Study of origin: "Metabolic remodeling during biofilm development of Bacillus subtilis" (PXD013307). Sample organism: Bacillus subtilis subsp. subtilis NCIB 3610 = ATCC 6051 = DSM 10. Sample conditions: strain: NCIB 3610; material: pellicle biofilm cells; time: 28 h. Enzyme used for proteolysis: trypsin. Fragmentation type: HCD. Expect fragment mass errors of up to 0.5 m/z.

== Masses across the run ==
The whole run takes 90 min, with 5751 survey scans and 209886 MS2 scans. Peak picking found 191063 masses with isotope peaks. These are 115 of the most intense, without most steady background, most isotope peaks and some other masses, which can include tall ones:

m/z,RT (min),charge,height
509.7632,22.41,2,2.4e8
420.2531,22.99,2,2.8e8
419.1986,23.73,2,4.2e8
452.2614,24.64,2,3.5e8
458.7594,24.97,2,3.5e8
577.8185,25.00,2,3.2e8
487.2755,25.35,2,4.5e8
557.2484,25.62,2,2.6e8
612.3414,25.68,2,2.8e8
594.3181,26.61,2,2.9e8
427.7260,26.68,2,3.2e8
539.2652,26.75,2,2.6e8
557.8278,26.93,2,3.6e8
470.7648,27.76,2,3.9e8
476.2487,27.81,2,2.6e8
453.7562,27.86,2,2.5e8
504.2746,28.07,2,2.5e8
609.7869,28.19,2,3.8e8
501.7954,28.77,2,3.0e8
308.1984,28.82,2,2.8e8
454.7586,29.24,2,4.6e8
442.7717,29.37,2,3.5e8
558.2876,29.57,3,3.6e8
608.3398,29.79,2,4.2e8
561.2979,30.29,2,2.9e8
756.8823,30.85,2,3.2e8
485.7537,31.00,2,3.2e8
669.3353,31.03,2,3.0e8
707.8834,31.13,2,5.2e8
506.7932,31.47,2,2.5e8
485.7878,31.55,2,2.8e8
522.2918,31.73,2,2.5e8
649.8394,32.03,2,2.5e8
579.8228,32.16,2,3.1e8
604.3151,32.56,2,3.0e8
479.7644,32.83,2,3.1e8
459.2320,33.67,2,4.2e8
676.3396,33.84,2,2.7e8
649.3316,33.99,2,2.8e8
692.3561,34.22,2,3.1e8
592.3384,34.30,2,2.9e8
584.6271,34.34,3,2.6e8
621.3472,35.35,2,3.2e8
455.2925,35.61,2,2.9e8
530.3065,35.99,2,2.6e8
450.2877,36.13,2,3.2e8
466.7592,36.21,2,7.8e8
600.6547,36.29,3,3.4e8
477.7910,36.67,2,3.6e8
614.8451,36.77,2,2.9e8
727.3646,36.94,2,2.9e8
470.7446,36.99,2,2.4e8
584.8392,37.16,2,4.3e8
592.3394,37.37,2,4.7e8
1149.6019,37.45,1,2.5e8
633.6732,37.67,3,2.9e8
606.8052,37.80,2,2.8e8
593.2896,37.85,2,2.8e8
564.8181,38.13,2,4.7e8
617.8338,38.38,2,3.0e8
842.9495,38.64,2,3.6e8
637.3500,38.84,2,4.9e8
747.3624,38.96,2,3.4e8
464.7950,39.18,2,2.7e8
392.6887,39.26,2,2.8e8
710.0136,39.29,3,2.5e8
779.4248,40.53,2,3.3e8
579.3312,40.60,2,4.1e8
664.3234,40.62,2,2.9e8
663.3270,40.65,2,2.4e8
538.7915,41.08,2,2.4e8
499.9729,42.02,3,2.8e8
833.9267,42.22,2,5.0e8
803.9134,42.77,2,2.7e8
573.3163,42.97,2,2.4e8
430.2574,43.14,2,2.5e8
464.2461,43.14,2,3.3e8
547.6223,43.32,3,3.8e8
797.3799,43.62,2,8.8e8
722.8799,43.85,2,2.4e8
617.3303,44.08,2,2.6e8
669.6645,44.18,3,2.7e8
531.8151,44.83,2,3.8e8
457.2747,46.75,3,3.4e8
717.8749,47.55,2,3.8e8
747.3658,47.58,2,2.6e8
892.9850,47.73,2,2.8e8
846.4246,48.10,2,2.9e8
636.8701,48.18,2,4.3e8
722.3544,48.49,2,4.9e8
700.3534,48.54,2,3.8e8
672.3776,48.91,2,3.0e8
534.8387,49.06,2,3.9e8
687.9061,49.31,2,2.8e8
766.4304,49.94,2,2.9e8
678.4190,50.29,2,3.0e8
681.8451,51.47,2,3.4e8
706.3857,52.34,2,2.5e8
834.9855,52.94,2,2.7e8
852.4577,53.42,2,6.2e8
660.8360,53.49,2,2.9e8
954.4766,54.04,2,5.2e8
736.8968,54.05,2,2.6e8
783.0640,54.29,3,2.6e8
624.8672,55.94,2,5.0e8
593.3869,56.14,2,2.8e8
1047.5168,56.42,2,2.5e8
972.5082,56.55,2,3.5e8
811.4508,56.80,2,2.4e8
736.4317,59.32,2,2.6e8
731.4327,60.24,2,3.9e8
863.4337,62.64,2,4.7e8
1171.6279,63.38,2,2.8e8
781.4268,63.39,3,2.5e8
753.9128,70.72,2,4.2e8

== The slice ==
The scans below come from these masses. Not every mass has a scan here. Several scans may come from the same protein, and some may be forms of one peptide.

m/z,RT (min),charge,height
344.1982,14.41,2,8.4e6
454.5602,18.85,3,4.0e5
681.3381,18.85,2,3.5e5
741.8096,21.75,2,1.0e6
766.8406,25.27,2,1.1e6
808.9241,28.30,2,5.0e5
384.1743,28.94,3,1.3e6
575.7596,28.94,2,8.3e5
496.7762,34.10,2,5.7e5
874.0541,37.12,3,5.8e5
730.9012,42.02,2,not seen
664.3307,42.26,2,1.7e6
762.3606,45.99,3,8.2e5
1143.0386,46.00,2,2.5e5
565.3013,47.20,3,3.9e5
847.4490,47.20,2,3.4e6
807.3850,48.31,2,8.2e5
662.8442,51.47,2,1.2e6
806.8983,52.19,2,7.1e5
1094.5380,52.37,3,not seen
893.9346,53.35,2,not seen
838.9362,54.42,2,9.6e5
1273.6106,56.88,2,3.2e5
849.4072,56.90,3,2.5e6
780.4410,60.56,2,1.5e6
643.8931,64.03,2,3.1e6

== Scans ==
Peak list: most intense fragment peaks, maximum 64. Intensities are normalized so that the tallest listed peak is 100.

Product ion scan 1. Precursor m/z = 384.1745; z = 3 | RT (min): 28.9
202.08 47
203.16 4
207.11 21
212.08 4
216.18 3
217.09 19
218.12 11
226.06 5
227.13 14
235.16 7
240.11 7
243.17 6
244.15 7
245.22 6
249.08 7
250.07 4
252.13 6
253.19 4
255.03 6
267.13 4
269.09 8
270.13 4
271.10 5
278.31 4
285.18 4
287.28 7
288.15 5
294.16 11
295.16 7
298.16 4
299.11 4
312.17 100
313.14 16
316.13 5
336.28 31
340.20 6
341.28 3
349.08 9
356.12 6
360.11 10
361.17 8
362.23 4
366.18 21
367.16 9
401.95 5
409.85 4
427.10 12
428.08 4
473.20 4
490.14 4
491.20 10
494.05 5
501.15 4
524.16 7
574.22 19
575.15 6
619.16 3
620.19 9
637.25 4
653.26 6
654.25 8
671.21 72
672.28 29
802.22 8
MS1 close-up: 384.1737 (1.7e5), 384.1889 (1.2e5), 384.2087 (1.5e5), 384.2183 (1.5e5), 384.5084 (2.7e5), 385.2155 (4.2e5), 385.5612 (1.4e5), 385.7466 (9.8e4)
Assignment: FSNMPFDHR
Est. probability: 0.99
Also possible: none
From: Putative major teichoic acid biosynthesis protein C (tagC, P27622)
Labelled peaks: a(2) at 207.11, b(2)-H2O at 217.09, y(2)-H2O at 294.16, y(2) at 312.17, y(5)++ at 336.28, b(3) at 349.08, y(3) at 427.10, y(3) isotope at 428.08, y(4) at 574.22, y(4) isotope at 575.15, y(5) at 671.21, y(5) isotope at 672.28, y(6) at 802.22

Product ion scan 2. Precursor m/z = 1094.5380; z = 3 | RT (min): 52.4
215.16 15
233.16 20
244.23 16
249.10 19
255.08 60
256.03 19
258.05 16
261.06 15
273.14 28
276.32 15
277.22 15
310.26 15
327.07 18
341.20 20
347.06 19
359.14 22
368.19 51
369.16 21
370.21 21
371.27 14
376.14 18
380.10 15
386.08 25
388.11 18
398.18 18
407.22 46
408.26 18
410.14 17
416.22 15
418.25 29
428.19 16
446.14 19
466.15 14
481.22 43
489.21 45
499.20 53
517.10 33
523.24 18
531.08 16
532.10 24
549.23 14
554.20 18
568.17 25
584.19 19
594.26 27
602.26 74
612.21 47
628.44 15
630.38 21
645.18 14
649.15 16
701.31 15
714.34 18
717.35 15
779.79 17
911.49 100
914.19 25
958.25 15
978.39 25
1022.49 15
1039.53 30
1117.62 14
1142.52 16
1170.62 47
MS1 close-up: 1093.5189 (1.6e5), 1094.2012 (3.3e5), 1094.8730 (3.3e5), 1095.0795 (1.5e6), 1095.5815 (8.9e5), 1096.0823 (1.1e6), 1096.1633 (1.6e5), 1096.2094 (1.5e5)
Assignment: NGTIYIWSLYDKPNETDKSELVC(cam)FPYK isolated at M+1
Est. probability: 0.80
Also possible: NGTIYIWSLYDKPN(deam)ETDKSELVC(cam)FPYK 0.10
From: Putative major teichoic acid biosynthesis protein C (tagC, P27622)
Labelled peaks (first sequence): b(3)-H2O at 255.08, b(3) at 273.14, y(2) at 310.26, b(4)-H2O at 368.19, b(4) at 386.08, y(3) at 407.22, y(3) isotope at 408.26, b(5) at 549.23, y(4) at 554.20, y(5) at 714.34, y(22)+++ at 911.49, y(15)++ at 914.19, y(16)++ at 978.39, y(9) at 1142.52

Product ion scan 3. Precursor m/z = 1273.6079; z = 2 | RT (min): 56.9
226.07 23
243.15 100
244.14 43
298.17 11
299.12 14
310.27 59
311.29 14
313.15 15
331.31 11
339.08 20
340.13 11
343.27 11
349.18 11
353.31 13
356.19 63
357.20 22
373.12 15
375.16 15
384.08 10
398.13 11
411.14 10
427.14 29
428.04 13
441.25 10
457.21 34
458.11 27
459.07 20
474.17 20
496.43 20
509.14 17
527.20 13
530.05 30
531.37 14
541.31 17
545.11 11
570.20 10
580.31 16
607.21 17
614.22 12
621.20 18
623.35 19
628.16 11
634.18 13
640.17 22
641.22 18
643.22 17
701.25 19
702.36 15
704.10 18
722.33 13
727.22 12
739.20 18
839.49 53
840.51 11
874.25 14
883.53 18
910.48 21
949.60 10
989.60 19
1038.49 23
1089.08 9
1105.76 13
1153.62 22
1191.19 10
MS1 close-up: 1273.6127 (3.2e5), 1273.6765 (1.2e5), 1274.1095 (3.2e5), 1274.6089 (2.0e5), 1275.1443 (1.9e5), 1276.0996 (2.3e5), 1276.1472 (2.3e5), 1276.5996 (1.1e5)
Assignment: NQLANVVEWEEFRDDMIFYK
Est. probability: 0.99
Also possible: none
From: Uncharacterized protein YdjI (ydjI, O34789)
Labelled peaks: b(2)-NH3 at 226.07, b(2) at 243.15, y(2) at 310.27, b(3)-NH3 at 339.08, b(3) at 356.19, b(3) isotope at 357.20, b(4) at 427.14, y(3) at 457.21, b(5) at 541.31, y(4) at 570.20, b(6)-NH3 at 623.35, b(6) at 640.17, y(5) at 701.25, b(7)-NH3 at 722.33, b(7) at 739.20

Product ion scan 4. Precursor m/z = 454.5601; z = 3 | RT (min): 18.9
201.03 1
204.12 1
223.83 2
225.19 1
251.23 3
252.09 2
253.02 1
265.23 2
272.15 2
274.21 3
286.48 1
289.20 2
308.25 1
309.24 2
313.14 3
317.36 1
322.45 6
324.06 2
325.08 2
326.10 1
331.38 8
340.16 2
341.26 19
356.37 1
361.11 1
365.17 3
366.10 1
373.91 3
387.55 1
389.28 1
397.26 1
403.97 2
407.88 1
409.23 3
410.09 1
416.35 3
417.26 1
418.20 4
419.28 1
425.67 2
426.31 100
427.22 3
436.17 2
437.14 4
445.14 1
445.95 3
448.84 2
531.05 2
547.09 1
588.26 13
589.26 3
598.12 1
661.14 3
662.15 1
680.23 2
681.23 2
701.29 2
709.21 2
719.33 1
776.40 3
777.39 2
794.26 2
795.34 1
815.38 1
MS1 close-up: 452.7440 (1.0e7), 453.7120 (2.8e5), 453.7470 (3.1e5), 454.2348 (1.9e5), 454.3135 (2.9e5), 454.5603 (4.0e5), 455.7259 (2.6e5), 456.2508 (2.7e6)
Assignment: HGGHGTNIGIENR
Est. probability: 0.99
Also possible: none
From: Putative major teichoic acid biosynthesis protein C (tagC, P27622)
Labelled peaks: b(6)++ at 274.21, y(2) at 289.20, b(9)++ at 416.35, y(3) at 418.20, y(5) at 588.26, y(5) isotope at 589.26, b(7) at 661.14, b(7) isotope at 662.15, y(6) at 701.29

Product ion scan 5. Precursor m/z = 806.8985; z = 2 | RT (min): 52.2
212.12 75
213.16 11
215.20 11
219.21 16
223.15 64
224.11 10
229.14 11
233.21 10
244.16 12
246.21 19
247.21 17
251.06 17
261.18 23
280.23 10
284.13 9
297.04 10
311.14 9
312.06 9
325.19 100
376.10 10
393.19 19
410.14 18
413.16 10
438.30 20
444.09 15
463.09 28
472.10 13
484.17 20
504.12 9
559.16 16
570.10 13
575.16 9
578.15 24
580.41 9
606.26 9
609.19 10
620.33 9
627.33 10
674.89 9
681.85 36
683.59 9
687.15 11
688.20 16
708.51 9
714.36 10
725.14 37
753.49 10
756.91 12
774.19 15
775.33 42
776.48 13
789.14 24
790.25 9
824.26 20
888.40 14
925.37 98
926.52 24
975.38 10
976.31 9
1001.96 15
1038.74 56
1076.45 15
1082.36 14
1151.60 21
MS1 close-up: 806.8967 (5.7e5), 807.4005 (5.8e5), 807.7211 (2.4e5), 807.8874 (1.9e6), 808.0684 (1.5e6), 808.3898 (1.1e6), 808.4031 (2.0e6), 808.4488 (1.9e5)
Assignment: SYPNLITVFDSDNK
Est. probability: 0.99
Also possible: none
From: Putative major teichoic acid biosynthesis protein C (tagC, P27622)
Labelled peaks: a(2) at 223.15, b(2) at 251.06, y(2) at 261.18, y(3) at 376.10, b(4)-H2O at 444.09, y(4) at 463.09, b(5) at 575.16, y(5) at 578.15, y(12)++ at 681.85, b(6) at 688.20, y(6) at 725.14, b(7) at 789.14, b(7) isotope at 790.25, y(7) at 824.26, b(8) at 888.40, y(8) at 925.37, y(8) isotope at 926.52, y(9) at 1038.74, y(10) at 1151.60

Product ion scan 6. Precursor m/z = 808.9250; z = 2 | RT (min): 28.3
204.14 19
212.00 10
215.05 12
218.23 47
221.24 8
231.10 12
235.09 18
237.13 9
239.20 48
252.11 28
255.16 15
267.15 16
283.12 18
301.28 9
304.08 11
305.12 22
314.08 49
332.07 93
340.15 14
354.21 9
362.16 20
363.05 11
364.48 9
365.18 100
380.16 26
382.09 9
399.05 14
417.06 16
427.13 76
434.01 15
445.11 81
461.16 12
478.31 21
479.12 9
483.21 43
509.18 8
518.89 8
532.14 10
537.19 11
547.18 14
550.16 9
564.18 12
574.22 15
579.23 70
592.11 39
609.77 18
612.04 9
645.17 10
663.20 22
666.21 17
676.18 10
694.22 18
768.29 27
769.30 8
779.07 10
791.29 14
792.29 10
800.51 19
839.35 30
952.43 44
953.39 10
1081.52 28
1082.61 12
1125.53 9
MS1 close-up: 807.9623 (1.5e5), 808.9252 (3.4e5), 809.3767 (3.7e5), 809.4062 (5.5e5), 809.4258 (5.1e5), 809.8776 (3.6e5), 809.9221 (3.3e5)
Assignment: NHQIYTTQVASGLGK
Est. probability: 0.90
Also possible: none
From: Putative major teichoic acid biosynthesis protein C (tagC, P27622)
Labelled peaks: y(2) at 204.14, b(2)-NH3 at 235.09, b(2) at 252.11, b(3)-H2O at 362.16, b(3) at 380.16, y(5) at 461.16, y(6) at 532.14

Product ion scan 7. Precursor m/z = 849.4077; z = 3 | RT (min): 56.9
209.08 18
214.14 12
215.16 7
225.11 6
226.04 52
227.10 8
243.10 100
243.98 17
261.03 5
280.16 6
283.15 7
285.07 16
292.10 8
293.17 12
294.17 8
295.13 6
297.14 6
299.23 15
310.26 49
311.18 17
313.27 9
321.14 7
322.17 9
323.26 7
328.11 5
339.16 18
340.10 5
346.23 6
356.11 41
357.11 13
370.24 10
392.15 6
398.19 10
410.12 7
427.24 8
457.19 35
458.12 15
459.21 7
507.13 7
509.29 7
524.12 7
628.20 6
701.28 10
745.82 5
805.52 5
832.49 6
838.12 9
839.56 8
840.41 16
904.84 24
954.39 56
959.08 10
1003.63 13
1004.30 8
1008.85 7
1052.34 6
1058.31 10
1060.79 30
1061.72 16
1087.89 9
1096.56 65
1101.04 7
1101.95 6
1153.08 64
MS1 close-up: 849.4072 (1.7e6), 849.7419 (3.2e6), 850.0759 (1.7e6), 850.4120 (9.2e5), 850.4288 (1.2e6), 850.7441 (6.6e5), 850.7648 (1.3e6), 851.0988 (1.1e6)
The same neutral mass as scan 3, in a different charge state and at about the same time. Recurring here: that scan's b(2), b(3), b(4), y(2), y(3) and y(5).
Assignment: NQLANVVEWEEFRDDMIFYK
Est. probability: 0.99
Also possible: none
From: Uncharacterized protein YdjI (ydjI, O34789)
Labelled peaks: b(4)++ at 214.14, b(2)-H2O at 225.11, b(2)-NH3 at 226.04, b(2) at 243.10, y(2)-H2O at 292.10, y(2)-NH3 at 293.17, y(2) at 310.26, a(3) at 328.11, b(3)-NH3 at 339.16, b(3) at 356.11, b(3) isotope at 357.11, b(7)++ at 370.24, b(4)-NH3 at 410.12, b(4) at 427.24, y(3) at 457.19, b(5)-NH3 at 524.12, y(5) at 701.28, y(13)++ at 904.84, y(14)++ at 954.39, y(15)++ at 1003.63, y(16)++ at 1060.79

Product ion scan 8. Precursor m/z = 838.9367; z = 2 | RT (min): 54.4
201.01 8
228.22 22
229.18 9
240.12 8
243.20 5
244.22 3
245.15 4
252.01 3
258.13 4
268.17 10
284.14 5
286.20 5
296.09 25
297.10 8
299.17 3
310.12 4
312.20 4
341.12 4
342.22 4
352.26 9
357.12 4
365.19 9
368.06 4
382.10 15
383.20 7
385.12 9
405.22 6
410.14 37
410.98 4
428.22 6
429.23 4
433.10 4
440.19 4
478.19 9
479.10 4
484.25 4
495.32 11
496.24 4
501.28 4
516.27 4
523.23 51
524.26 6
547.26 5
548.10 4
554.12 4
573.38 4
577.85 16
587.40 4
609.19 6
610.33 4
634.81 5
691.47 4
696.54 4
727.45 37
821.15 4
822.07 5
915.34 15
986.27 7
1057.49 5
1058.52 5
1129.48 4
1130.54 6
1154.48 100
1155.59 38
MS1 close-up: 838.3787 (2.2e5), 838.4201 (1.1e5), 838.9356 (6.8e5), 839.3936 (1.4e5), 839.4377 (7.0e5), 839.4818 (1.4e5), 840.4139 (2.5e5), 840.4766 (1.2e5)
Assignment: (pyro)-QAINIPAAGMPGGMPIR
Est. probability: 0.99
Also possible: none
From: Uncharacterized protein YdjI (ydjI, O34789)
Labelled peaks: a(3) at 268.17, b(3) at 296.09, y(3)-NH3 at 368.06, a(4) at 382.10, y(3) at 385.12, b(4) at 410.14, b(4) isotope at 410.98, a(5) at 495.32, y(4) at 516.27, b(5) at 523.23, b(5) isotope at 524.26, y(5) at 573.38, y(12)++ at 577.85, y(7) at 727.45, y(9) at 915.34, y(11) at 1057.49, y(12) at 1154.48, y(12) isotope at 1155.59

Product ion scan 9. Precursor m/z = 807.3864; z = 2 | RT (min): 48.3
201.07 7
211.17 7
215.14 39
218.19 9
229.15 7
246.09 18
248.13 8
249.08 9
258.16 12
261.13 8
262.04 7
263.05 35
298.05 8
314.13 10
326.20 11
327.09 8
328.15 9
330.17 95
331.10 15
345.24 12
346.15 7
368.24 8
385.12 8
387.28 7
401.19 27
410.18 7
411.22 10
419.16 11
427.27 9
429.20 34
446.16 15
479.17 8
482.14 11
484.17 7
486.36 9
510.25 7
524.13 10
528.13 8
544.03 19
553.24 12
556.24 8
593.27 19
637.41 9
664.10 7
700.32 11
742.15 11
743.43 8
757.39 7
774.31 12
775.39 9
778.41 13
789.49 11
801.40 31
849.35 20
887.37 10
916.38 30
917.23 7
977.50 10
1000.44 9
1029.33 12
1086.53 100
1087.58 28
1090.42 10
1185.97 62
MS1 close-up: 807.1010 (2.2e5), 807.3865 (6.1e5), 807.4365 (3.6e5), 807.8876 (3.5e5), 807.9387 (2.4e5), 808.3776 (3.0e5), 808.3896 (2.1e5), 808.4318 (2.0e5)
Assignment: DM(ox)FNLQANAFDIAK
Est. probability: 0.99
Also possible: none
From: Uncharacterized protein YdjI (ydjI, O34789)
Labelled peaks: y(2)-NH3 at 201.07, y(2) at 218.19, b(2) at 263.05, y(3)-NH3 at 314.13, b(3) at 410.18, y(4)-NH3 at 429.20, y(4) at 446.16, b(4) at 524.13, y(5) at 593.27, y(7) at 778.41, y(8) at 849.35, y(9) at 977.50, y(10) at 1090.42

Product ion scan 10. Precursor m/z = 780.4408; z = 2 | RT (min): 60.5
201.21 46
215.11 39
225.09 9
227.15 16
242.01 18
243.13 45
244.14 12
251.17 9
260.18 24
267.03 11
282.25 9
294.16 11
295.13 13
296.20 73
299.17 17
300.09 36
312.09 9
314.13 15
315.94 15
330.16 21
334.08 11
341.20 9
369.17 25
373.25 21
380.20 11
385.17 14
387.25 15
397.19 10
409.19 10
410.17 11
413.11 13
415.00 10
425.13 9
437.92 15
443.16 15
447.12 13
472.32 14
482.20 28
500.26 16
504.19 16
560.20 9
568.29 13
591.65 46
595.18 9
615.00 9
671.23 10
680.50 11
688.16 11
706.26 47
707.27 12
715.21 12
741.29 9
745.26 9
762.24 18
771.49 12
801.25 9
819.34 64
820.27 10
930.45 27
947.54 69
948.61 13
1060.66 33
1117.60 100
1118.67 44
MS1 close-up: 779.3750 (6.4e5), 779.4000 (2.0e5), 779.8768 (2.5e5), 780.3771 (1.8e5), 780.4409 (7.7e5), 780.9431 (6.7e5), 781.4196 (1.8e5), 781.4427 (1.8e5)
Assignment: LSLEGLQLDSMLLK
Est. probability: 0.99
Also possible: none
From: Putative major teichoic acid biosynthesis protein C (tagC, P27622)
Labelled peaks: b(2) at 201.21, y(2) at 260.18, b(3)-H2O at 296.20, b(3) at 314.13, y(3) at 373.25, y(7)++ at 410.17, b(4)-H2O at 425.13, b(4) at 443.16, a(5) at 472.32, b(5)-H2O at 482.20, b(5) at 500.26, y(4) at 504.19, b(6)-H2O at 595.18, y(12)++ at 680.50, y(6) at 706.26, y(6) isotope at 707.27, b(7) at 741.29, parent-H2O++ at 771.49, y(7) at 819.34, y(7) isotope at 820.27, y(8)-NH3 at 930.45, y(8) at 947.54, y(8) isotope at 948.61, y(9) at 1060.66, y(10) at 1117.60, y(10) isotope at 1118.67

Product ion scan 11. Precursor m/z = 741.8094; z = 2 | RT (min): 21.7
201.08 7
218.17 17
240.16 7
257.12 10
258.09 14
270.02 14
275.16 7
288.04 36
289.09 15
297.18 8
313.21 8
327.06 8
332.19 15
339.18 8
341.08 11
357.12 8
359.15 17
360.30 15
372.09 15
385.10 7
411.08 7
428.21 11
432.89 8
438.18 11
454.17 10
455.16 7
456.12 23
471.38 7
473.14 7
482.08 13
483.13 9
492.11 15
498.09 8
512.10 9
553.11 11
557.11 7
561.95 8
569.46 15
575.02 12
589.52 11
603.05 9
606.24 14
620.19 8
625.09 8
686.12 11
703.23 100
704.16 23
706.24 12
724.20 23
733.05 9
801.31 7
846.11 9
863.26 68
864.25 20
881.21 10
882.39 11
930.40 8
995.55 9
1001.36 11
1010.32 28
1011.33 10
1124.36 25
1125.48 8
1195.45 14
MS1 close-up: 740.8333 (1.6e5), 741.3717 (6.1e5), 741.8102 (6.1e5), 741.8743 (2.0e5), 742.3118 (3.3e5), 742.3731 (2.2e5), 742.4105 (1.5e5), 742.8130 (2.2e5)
Assignment: TGEANFC(cam)PNC(cam)GQK
Est. probability: 0.99
Also possible: none
From: Uncharacterized protein YdjI (ydjI, O34789)
Labelled peaks: y(2)-H2O at 257.12, y(2)-NH3 at 258.09, b(3)-H2O at 270.02, y(2) at 275.16, b(3) at 288.04, y(3) at 332.19, b(4)-H2O at 341.08, b(4) at 359.15, b(5)-NH3 at 456.12, b(5) at 473.14, y(4) at 492.11, y(5) at 606.24, b(6) at 620.19, y(6) at 703.23, y(6) isotope at 704.16, y(7) at 863.26, y(7) isotope at 864.25, y(8) at 1010.32, y(8) isotope at 1011.33, y(9) at 1124.36, y(9) isotope at 1125.48, y(10) at 1195.45

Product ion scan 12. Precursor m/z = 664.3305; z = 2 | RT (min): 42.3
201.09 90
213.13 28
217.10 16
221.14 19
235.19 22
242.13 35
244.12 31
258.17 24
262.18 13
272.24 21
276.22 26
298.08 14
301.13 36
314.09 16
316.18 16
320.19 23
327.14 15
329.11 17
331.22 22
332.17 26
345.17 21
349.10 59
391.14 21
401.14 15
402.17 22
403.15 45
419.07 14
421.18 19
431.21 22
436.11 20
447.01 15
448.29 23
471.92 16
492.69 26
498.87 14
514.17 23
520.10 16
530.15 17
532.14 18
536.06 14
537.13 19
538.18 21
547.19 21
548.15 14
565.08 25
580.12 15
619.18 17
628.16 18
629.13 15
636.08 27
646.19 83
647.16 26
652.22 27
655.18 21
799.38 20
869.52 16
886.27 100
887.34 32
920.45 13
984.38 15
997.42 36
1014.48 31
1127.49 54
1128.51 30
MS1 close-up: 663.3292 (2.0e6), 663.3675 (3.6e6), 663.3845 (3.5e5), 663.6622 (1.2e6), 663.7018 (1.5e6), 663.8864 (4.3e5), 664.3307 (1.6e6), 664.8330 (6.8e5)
Assignment: TVLQSFNFDEK
Est. probability: 0.99
Also possible: none
From: Putative major teichoic acid biosynthesis protein C (tagC, P27622)
Labelled peaks: b(2) at 201.09, y(2)-H2O at 258.17, y(2) at 276.22, b(3) at 314.09, y(3) at 391.14, y(4) at 538.18, y(5) at 652.22, parent-H2O++ at 655.18, y(6) at 799.38, y(7) at 886.27, y(7) isotope at 887.34, b(8)-NH3 at 920.45, y(8) at 1014.48, y(9) at 1127.49, y(9) isotope at 1128.51

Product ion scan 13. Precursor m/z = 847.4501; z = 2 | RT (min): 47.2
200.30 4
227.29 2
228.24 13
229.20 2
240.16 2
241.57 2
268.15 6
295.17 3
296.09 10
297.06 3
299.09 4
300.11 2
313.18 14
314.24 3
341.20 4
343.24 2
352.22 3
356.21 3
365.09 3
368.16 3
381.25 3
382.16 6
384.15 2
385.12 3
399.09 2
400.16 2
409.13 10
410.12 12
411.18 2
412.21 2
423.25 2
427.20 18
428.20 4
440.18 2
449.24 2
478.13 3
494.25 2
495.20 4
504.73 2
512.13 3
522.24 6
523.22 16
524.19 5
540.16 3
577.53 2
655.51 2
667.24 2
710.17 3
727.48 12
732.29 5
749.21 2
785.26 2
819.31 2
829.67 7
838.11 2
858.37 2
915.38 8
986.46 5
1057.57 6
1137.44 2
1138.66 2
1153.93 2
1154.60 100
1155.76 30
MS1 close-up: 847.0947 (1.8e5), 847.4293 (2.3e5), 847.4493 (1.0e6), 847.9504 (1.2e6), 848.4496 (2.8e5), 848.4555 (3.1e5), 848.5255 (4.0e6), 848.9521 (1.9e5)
Relative to scan 8, the neutral mass is about 17.03 Da heavier. The peaks in common include scan 8's y(3), y(7), y(9), y(11) and y(12). Shifted by that mass: that scan's b(3) to 313.18, b(4) to 427.20.
Assignment: QAINIPAAGMPGGMPIR
Est. probability: 0.99
Also possible: none
From: Uncharacterized protein YdjI (ydjI, O34789)
Labelled peaks: b(3)-H2O at 295.17, b(3)-NH3 at 296.09, b(3) at 313.18, y(3)-NH3 at 368.16, y(3) at 385.12, b(4)-H2O at 409.13, b(4)-NH3 at 410.12, b(4)-NH3 isotope at 411.18, b(4) at 427.20, b(4) isotope at 428.20, b(5)-H2O at 522.24, b(5)-NH3 at 523.22, b(5)-NH3 isotope at 524.19, y(7) at 727.48, y(9) at 915.38, y(10) at 986.46, y(11) at 1057.57, y(12) at 1154.60, y(12) isotope at 1155.76

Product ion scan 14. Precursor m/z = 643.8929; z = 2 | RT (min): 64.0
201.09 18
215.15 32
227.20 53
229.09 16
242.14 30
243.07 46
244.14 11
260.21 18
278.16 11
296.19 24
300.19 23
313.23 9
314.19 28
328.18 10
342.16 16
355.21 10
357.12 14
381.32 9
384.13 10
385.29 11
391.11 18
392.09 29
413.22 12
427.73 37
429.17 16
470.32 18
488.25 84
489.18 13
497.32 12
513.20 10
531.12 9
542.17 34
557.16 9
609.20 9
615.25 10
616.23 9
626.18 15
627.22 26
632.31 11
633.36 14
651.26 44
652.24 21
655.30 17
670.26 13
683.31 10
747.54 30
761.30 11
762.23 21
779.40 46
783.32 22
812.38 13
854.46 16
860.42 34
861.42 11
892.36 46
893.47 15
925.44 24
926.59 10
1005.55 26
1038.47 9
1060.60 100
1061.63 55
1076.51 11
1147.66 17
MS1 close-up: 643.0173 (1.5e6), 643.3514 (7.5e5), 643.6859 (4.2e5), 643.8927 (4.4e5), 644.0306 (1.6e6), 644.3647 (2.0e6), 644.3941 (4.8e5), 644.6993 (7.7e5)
Assignment: IISILDQLLMK
Est. probability: 0.99
Also possible: none
From: Uncharacterized protein YdjI (ydjI, O34789)
Labelled peaks: b(2) at 227.20, y(2)-H2O at 260.21, y(2) at 278.16, b(3)-H2O at 296.19, b(3) at 314.19, y(3) at 391.11, y(5) at 632.31, b(6) at 655.30, y(6) at 747.54, b(7) at 783.32, y(7) at 860.42, y(7) isotope at 861.42, y(9) at 1060.60, y(9) isotope at 1061.63

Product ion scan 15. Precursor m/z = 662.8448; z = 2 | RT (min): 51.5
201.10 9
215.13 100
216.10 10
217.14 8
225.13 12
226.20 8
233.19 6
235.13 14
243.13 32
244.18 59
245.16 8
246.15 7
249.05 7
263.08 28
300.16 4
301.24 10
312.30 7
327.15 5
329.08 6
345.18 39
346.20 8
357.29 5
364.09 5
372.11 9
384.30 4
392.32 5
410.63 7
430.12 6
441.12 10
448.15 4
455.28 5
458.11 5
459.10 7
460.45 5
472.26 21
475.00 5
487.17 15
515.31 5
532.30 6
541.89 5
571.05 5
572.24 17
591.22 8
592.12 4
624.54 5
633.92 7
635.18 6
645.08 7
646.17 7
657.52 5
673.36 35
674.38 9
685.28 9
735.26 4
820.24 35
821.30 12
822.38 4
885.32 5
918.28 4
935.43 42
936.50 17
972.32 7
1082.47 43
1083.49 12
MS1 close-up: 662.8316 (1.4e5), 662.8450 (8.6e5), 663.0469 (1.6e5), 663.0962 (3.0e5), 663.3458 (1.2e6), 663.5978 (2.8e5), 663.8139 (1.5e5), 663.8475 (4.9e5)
Assignment: ELFDFTNITPK
Est. probability: 0.99
Also possible: none
From: Putative major teichoic acid biosynthesis protein C (tagC, P27622)
Labelled peaks: a(2) at 215.13, b(2)-H2O at 225.13, b(2) at 243.13, y(2) at 244.18, y(3)-H2O at 327.15, y(3) at 345.18, b(3)-H2O at 372.11, y(4) at 458.11, b(4)-H2O at 487.17, y(9)++ at 541.89, y(5) at 572.24, y(6) at 673.36, y(6) isotope at 674.38, b(6)-H2O at 735.26, y(7) at 820.24, y(7) isotope at 821.30, y(8) at 935.43, y(8) isotope at 936.50, y(9) at 1082.47, y(9) isotope at 1083.49

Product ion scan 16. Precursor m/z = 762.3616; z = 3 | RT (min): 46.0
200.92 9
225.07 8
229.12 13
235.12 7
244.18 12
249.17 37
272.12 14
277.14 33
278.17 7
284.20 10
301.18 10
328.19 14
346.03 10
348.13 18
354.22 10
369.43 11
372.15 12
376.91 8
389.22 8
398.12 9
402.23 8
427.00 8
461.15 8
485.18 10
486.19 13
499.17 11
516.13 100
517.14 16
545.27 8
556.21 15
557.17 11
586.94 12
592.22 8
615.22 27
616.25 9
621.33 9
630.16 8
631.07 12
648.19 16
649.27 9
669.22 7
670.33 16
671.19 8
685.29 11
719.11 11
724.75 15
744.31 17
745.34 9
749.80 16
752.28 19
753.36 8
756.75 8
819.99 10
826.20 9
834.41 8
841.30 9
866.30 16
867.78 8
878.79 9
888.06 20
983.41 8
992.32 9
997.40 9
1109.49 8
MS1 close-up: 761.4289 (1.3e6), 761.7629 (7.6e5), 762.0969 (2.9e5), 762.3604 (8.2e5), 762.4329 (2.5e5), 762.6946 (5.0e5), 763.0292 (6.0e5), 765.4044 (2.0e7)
Assignment: IYAYHSYENFMNHVPMLR
Est. probability: 0.99
Also possible: none
From: Putative major teichoic acid biosynthesis protein C (tagC, P27622)
Labelled peaks: a(2) at 249.17, b(2) at 277.14, b(3) at 348.13, y(4)-NH3 or y(8)++ at 499.17, y(4) at 516.13, y(4) isotope at 517.14, y(5) at 615.22, y(5) isotope at 616.25, b(5) at 648.19, b(5) isotope at 649.27, y(6) at 752.28, y(6) isotope at 753.36, y(7) at 866.30, y(14)++ at 888.06, y(8) at 997.40

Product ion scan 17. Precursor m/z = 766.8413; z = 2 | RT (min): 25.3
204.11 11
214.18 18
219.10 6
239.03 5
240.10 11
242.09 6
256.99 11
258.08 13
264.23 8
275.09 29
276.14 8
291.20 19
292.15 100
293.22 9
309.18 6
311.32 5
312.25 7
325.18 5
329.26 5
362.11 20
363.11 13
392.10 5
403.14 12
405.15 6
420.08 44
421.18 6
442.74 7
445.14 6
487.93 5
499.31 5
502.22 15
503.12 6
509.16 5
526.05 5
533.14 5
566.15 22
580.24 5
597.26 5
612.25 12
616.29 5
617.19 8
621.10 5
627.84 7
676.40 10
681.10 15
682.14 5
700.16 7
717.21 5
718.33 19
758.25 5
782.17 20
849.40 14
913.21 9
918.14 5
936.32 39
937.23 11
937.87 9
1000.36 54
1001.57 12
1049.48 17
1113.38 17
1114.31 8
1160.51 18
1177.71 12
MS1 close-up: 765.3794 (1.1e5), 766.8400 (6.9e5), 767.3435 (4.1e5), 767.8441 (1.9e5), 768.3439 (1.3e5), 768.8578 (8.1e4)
Assignment: YQQISMTDGM(ox)ASGK
Est. probability: 0.99
Also possible: none
From: Uncharacterized protein YdjI (ydjI, O34789)
Labelled peaks: y(2) at 204.11, a(2) at 264.23, b(2)-NH3 at 275.09, y(3) at 291.20, b(2) at 292.15, y(4) at 362.11, a(3) at 392.10, b(3)-NH3 at 403.14, b(3) at 420.08, b(3) isotope at 421.18, y(5) at 509.16, b(4) at 533.14, y(6) at 566.15, y(12)++ at 621.10, y(13)-H2O++ at 676.40, y(7) at 681.10, y(7) isotope at 682.14, y(8) at 782.17, y(9) at 913.21, y(10) at 1000.36, y(11) at 1113.38, y(11) isotope at 1114.31

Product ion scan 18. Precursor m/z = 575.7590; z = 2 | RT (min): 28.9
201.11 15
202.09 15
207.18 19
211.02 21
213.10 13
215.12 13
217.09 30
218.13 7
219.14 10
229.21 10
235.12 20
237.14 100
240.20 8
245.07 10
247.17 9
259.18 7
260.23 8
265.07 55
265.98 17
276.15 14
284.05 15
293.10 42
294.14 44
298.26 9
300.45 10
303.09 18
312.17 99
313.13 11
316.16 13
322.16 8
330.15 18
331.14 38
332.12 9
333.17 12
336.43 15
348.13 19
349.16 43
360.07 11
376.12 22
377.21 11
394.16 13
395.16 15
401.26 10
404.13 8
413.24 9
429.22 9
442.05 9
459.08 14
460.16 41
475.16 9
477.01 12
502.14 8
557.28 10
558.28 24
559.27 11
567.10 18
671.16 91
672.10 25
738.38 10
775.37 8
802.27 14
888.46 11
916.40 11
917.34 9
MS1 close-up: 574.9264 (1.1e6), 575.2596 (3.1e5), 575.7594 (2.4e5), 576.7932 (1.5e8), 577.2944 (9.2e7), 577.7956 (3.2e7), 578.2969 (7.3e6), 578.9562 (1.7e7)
The same neutral mass as scan 1, at another charge and at about the same time. The peaks in common include that scan's b(3), y(2), y(5), y(5)++ and y(6).
Assignment: FSNMPFDHR
Est. probability: 0.98
Also possible: none
From: Putative major teichoic acid biosynthesis protein C (tagC, P27622)
Labelled peaks: a(2) at 207.18, b(2)-H2O at 217.09, b(2) at 235.12, y(2)-H2O at 294.14, y(2) at 312.17, b(3)-H2O at 331.14, y(5)++ at 336.43, b(3) at 349.16, y(8)++ at 502.14, y(4)-NH3 at 557.28, y(5) at 671.16, y(5) isotope at 672.10, y(6) at 802.27, y(7) at 916.40

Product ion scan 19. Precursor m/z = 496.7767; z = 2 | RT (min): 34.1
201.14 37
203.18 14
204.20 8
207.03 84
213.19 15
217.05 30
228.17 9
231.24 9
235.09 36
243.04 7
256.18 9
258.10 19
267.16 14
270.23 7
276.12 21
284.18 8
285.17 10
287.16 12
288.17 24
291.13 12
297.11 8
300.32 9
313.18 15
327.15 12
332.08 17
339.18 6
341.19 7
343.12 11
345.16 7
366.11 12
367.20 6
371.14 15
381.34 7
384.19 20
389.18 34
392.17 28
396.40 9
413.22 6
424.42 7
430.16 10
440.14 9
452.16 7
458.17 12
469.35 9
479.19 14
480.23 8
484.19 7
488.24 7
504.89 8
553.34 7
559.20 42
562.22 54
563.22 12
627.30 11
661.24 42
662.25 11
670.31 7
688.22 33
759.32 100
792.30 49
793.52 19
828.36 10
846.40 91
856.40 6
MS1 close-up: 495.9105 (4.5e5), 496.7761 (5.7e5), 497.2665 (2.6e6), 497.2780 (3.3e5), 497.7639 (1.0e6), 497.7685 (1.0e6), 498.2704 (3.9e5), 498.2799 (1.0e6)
Assignment: SLMVGITSGK
Est. probability: 0.99
Also possible: none
From: Putative major teichoic acid biosynthesis protein C (tagC, P27622)
Labelled peaks: b(2) at 201.14, y(3) at 291.13, b(3) at 332.08, y(4) at 392.17, b(4)-H2O at 413.22, y(6) at 562.22, y(6) isotope at 563.22, y(7) at 661.24, y(7) isotope at 662.25, y(8) at 792.30, b(9)-H2O at 828.36, b(9) at 846.40

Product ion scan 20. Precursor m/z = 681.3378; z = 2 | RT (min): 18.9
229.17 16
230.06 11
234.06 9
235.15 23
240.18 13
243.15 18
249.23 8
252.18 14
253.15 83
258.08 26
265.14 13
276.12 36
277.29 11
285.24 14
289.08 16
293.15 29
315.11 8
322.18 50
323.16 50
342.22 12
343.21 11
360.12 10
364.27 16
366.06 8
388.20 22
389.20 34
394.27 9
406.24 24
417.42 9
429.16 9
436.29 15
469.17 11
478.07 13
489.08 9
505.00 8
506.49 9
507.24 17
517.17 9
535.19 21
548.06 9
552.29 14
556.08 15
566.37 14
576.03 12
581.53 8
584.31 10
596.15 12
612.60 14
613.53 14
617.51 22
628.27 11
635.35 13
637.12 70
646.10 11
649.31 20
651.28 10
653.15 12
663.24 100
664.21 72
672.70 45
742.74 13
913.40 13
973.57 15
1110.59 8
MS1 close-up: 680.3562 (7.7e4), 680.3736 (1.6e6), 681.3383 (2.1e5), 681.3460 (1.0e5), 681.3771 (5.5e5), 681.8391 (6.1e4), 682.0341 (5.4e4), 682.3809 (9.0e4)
Assignment: HGGHGTNIGIENR
Est. probability: 0.90
Also possible: none
From: Putative major teichoic acid biosynthesis protein C (tagC, P27622)
Labelled peaks: b(3)-H2O at 234.06, b(3) at 252.18, y(2) at 289.08, b(4) at 389.20, y(10)++ at 556.08, y(11)++ at 584.31, parent-H2O++ at 672.70, y(9) at 973.57, y(10) at 1110.59

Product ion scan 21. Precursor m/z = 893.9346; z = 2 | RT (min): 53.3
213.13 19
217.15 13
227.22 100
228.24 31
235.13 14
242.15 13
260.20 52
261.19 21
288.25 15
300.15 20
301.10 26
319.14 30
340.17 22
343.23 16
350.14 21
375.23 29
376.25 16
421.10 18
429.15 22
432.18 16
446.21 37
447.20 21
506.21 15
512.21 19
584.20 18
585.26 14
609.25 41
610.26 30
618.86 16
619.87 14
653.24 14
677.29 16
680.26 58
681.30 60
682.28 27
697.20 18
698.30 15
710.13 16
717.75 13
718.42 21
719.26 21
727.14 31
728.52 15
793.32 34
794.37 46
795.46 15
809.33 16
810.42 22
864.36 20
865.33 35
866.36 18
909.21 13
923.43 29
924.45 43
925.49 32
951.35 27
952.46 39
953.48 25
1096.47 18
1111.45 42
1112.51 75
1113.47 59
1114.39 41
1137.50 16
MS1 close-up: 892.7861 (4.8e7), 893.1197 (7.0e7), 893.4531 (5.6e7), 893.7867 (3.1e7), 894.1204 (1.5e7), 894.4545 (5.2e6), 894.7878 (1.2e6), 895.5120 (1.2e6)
Assignment: unidentified

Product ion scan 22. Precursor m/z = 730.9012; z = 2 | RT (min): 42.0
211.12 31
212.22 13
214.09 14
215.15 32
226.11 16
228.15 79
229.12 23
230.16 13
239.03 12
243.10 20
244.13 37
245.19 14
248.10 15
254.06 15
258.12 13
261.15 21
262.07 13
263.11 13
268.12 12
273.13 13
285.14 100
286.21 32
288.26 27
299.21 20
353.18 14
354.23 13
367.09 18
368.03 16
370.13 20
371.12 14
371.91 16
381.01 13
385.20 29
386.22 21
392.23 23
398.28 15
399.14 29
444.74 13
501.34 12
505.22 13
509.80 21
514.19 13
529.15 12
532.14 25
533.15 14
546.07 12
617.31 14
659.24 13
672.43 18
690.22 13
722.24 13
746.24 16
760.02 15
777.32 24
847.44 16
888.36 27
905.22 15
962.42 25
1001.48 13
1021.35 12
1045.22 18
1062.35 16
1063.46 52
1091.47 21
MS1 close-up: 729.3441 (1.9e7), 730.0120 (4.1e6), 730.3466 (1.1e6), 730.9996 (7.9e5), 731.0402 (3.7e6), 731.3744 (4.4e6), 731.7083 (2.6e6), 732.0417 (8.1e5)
Assignment: none found

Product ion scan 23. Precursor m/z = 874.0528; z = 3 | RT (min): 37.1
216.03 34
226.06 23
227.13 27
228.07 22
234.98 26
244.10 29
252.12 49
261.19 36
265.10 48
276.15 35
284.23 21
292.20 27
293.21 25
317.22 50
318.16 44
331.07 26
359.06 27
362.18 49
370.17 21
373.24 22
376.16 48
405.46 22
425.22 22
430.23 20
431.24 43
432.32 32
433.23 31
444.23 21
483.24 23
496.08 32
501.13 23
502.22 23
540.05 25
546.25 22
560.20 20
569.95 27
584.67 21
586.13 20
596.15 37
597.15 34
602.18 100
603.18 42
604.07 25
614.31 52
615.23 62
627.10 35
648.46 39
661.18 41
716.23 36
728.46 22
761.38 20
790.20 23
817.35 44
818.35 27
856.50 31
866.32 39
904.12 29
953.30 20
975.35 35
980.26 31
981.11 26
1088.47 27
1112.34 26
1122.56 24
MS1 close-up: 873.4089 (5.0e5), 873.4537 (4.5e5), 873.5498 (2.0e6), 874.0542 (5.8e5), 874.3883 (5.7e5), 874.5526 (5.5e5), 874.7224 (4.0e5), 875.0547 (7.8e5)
Assignment: YENNFREPEGIC(cam)MYTNPETGAK
Est. probability: 0.90
Also possible: none
From: Putative major teichoic acid biosynthesis protein C (tagC, P27622)
Labelled peaks: a(2) at 265.10, y(4)-NH3 or y(7)++ at 359.06, y(4) at 376.16, y(6) at 602.18, y(6) isotope at 603.18, y(7) at 716.23, y(8) at 817.35, y(8) isotope at 818.35, b(7) at 953.30, y(9) at 980.26

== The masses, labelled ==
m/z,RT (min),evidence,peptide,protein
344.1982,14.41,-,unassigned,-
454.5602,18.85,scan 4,HGGHGTNIGIENR,tagC
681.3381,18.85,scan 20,HGGHGTNIGIENR,tagC
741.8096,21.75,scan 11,TGEANFC(cam)PNC(cam)GQK,ydjI
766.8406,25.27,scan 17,YQQISMTDGM(ox)ASGK,ydjI
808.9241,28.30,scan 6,NHQIYTTQVASGLGK,tagC
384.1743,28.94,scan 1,FSNMPFDHR,tagC
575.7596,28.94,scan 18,FSNMPFDHR,tagC
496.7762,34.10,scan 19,SLMVGITSGK,tagC
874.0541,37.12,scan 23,YENNFREPEGIC(cam)MYTNPETGAK,tagC
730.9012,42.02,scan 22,unassigned,-
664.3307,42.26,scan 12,TVLQSFNFDEK,tagC
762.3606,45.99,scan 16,IYAYHSYENFMNHVPMLR,tagC
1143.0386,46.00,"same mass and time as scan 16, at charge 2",IYAYHSYENFMNHVPMLR,tagC
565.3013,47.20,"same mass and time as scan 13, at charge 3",QAINIPAAGMPGGMPIR,ydjI
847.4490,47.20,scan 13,QAINIPAAGMPGGMPIR,ydjI
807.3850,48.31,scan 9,DM(ox)FNLQANAFDIAK,ydjI
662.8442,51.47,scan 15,ELFDFTNITPK,tagC
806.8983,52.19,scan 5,SYPNLITVFDSDNK,tagC
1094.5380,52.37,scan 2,NGTIYIWSLYDKPNETDKSELVC(cam)FPYK isolated at M+1 (uncertain),tagC
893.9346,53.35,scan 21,unassigned,-
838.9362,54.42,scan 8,(pyro)-QAINIPAAGMPGGMPIR,ydjI
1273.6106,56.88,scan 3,NQLANVVEWEEFRDDMIFYK,ydjI
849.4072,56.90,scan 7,NQLANVVEWEEFRDDMIFYK,ydjI
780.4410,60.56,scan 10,LSLEGLQLDSMLLK,tagC
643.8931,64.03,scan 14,IISILDQLLMK,ydjI

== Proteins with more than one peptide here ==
- Scans 1, 2, 4, 5, 6, 10, 12, 15, 16, 18, 19, 20 and 23: 11 peptides of Putative major teichoic acid biosynthesis protein C (tagC, P27622). These scans cover residues 5-15, 26-51, 62-115, 130-138, 215-228, 245-276 and 284-301 of its 442 residues.
- Scans 3, 7, 8, 9, 11, 13, 14 and 17: 6 peptides of Uncharacterized protein YdjI (ydjI, O34789). These scans cover residues 6-25, 107-123, 158-168, 176-189, 239-252 and 309-321 of its 323 residues.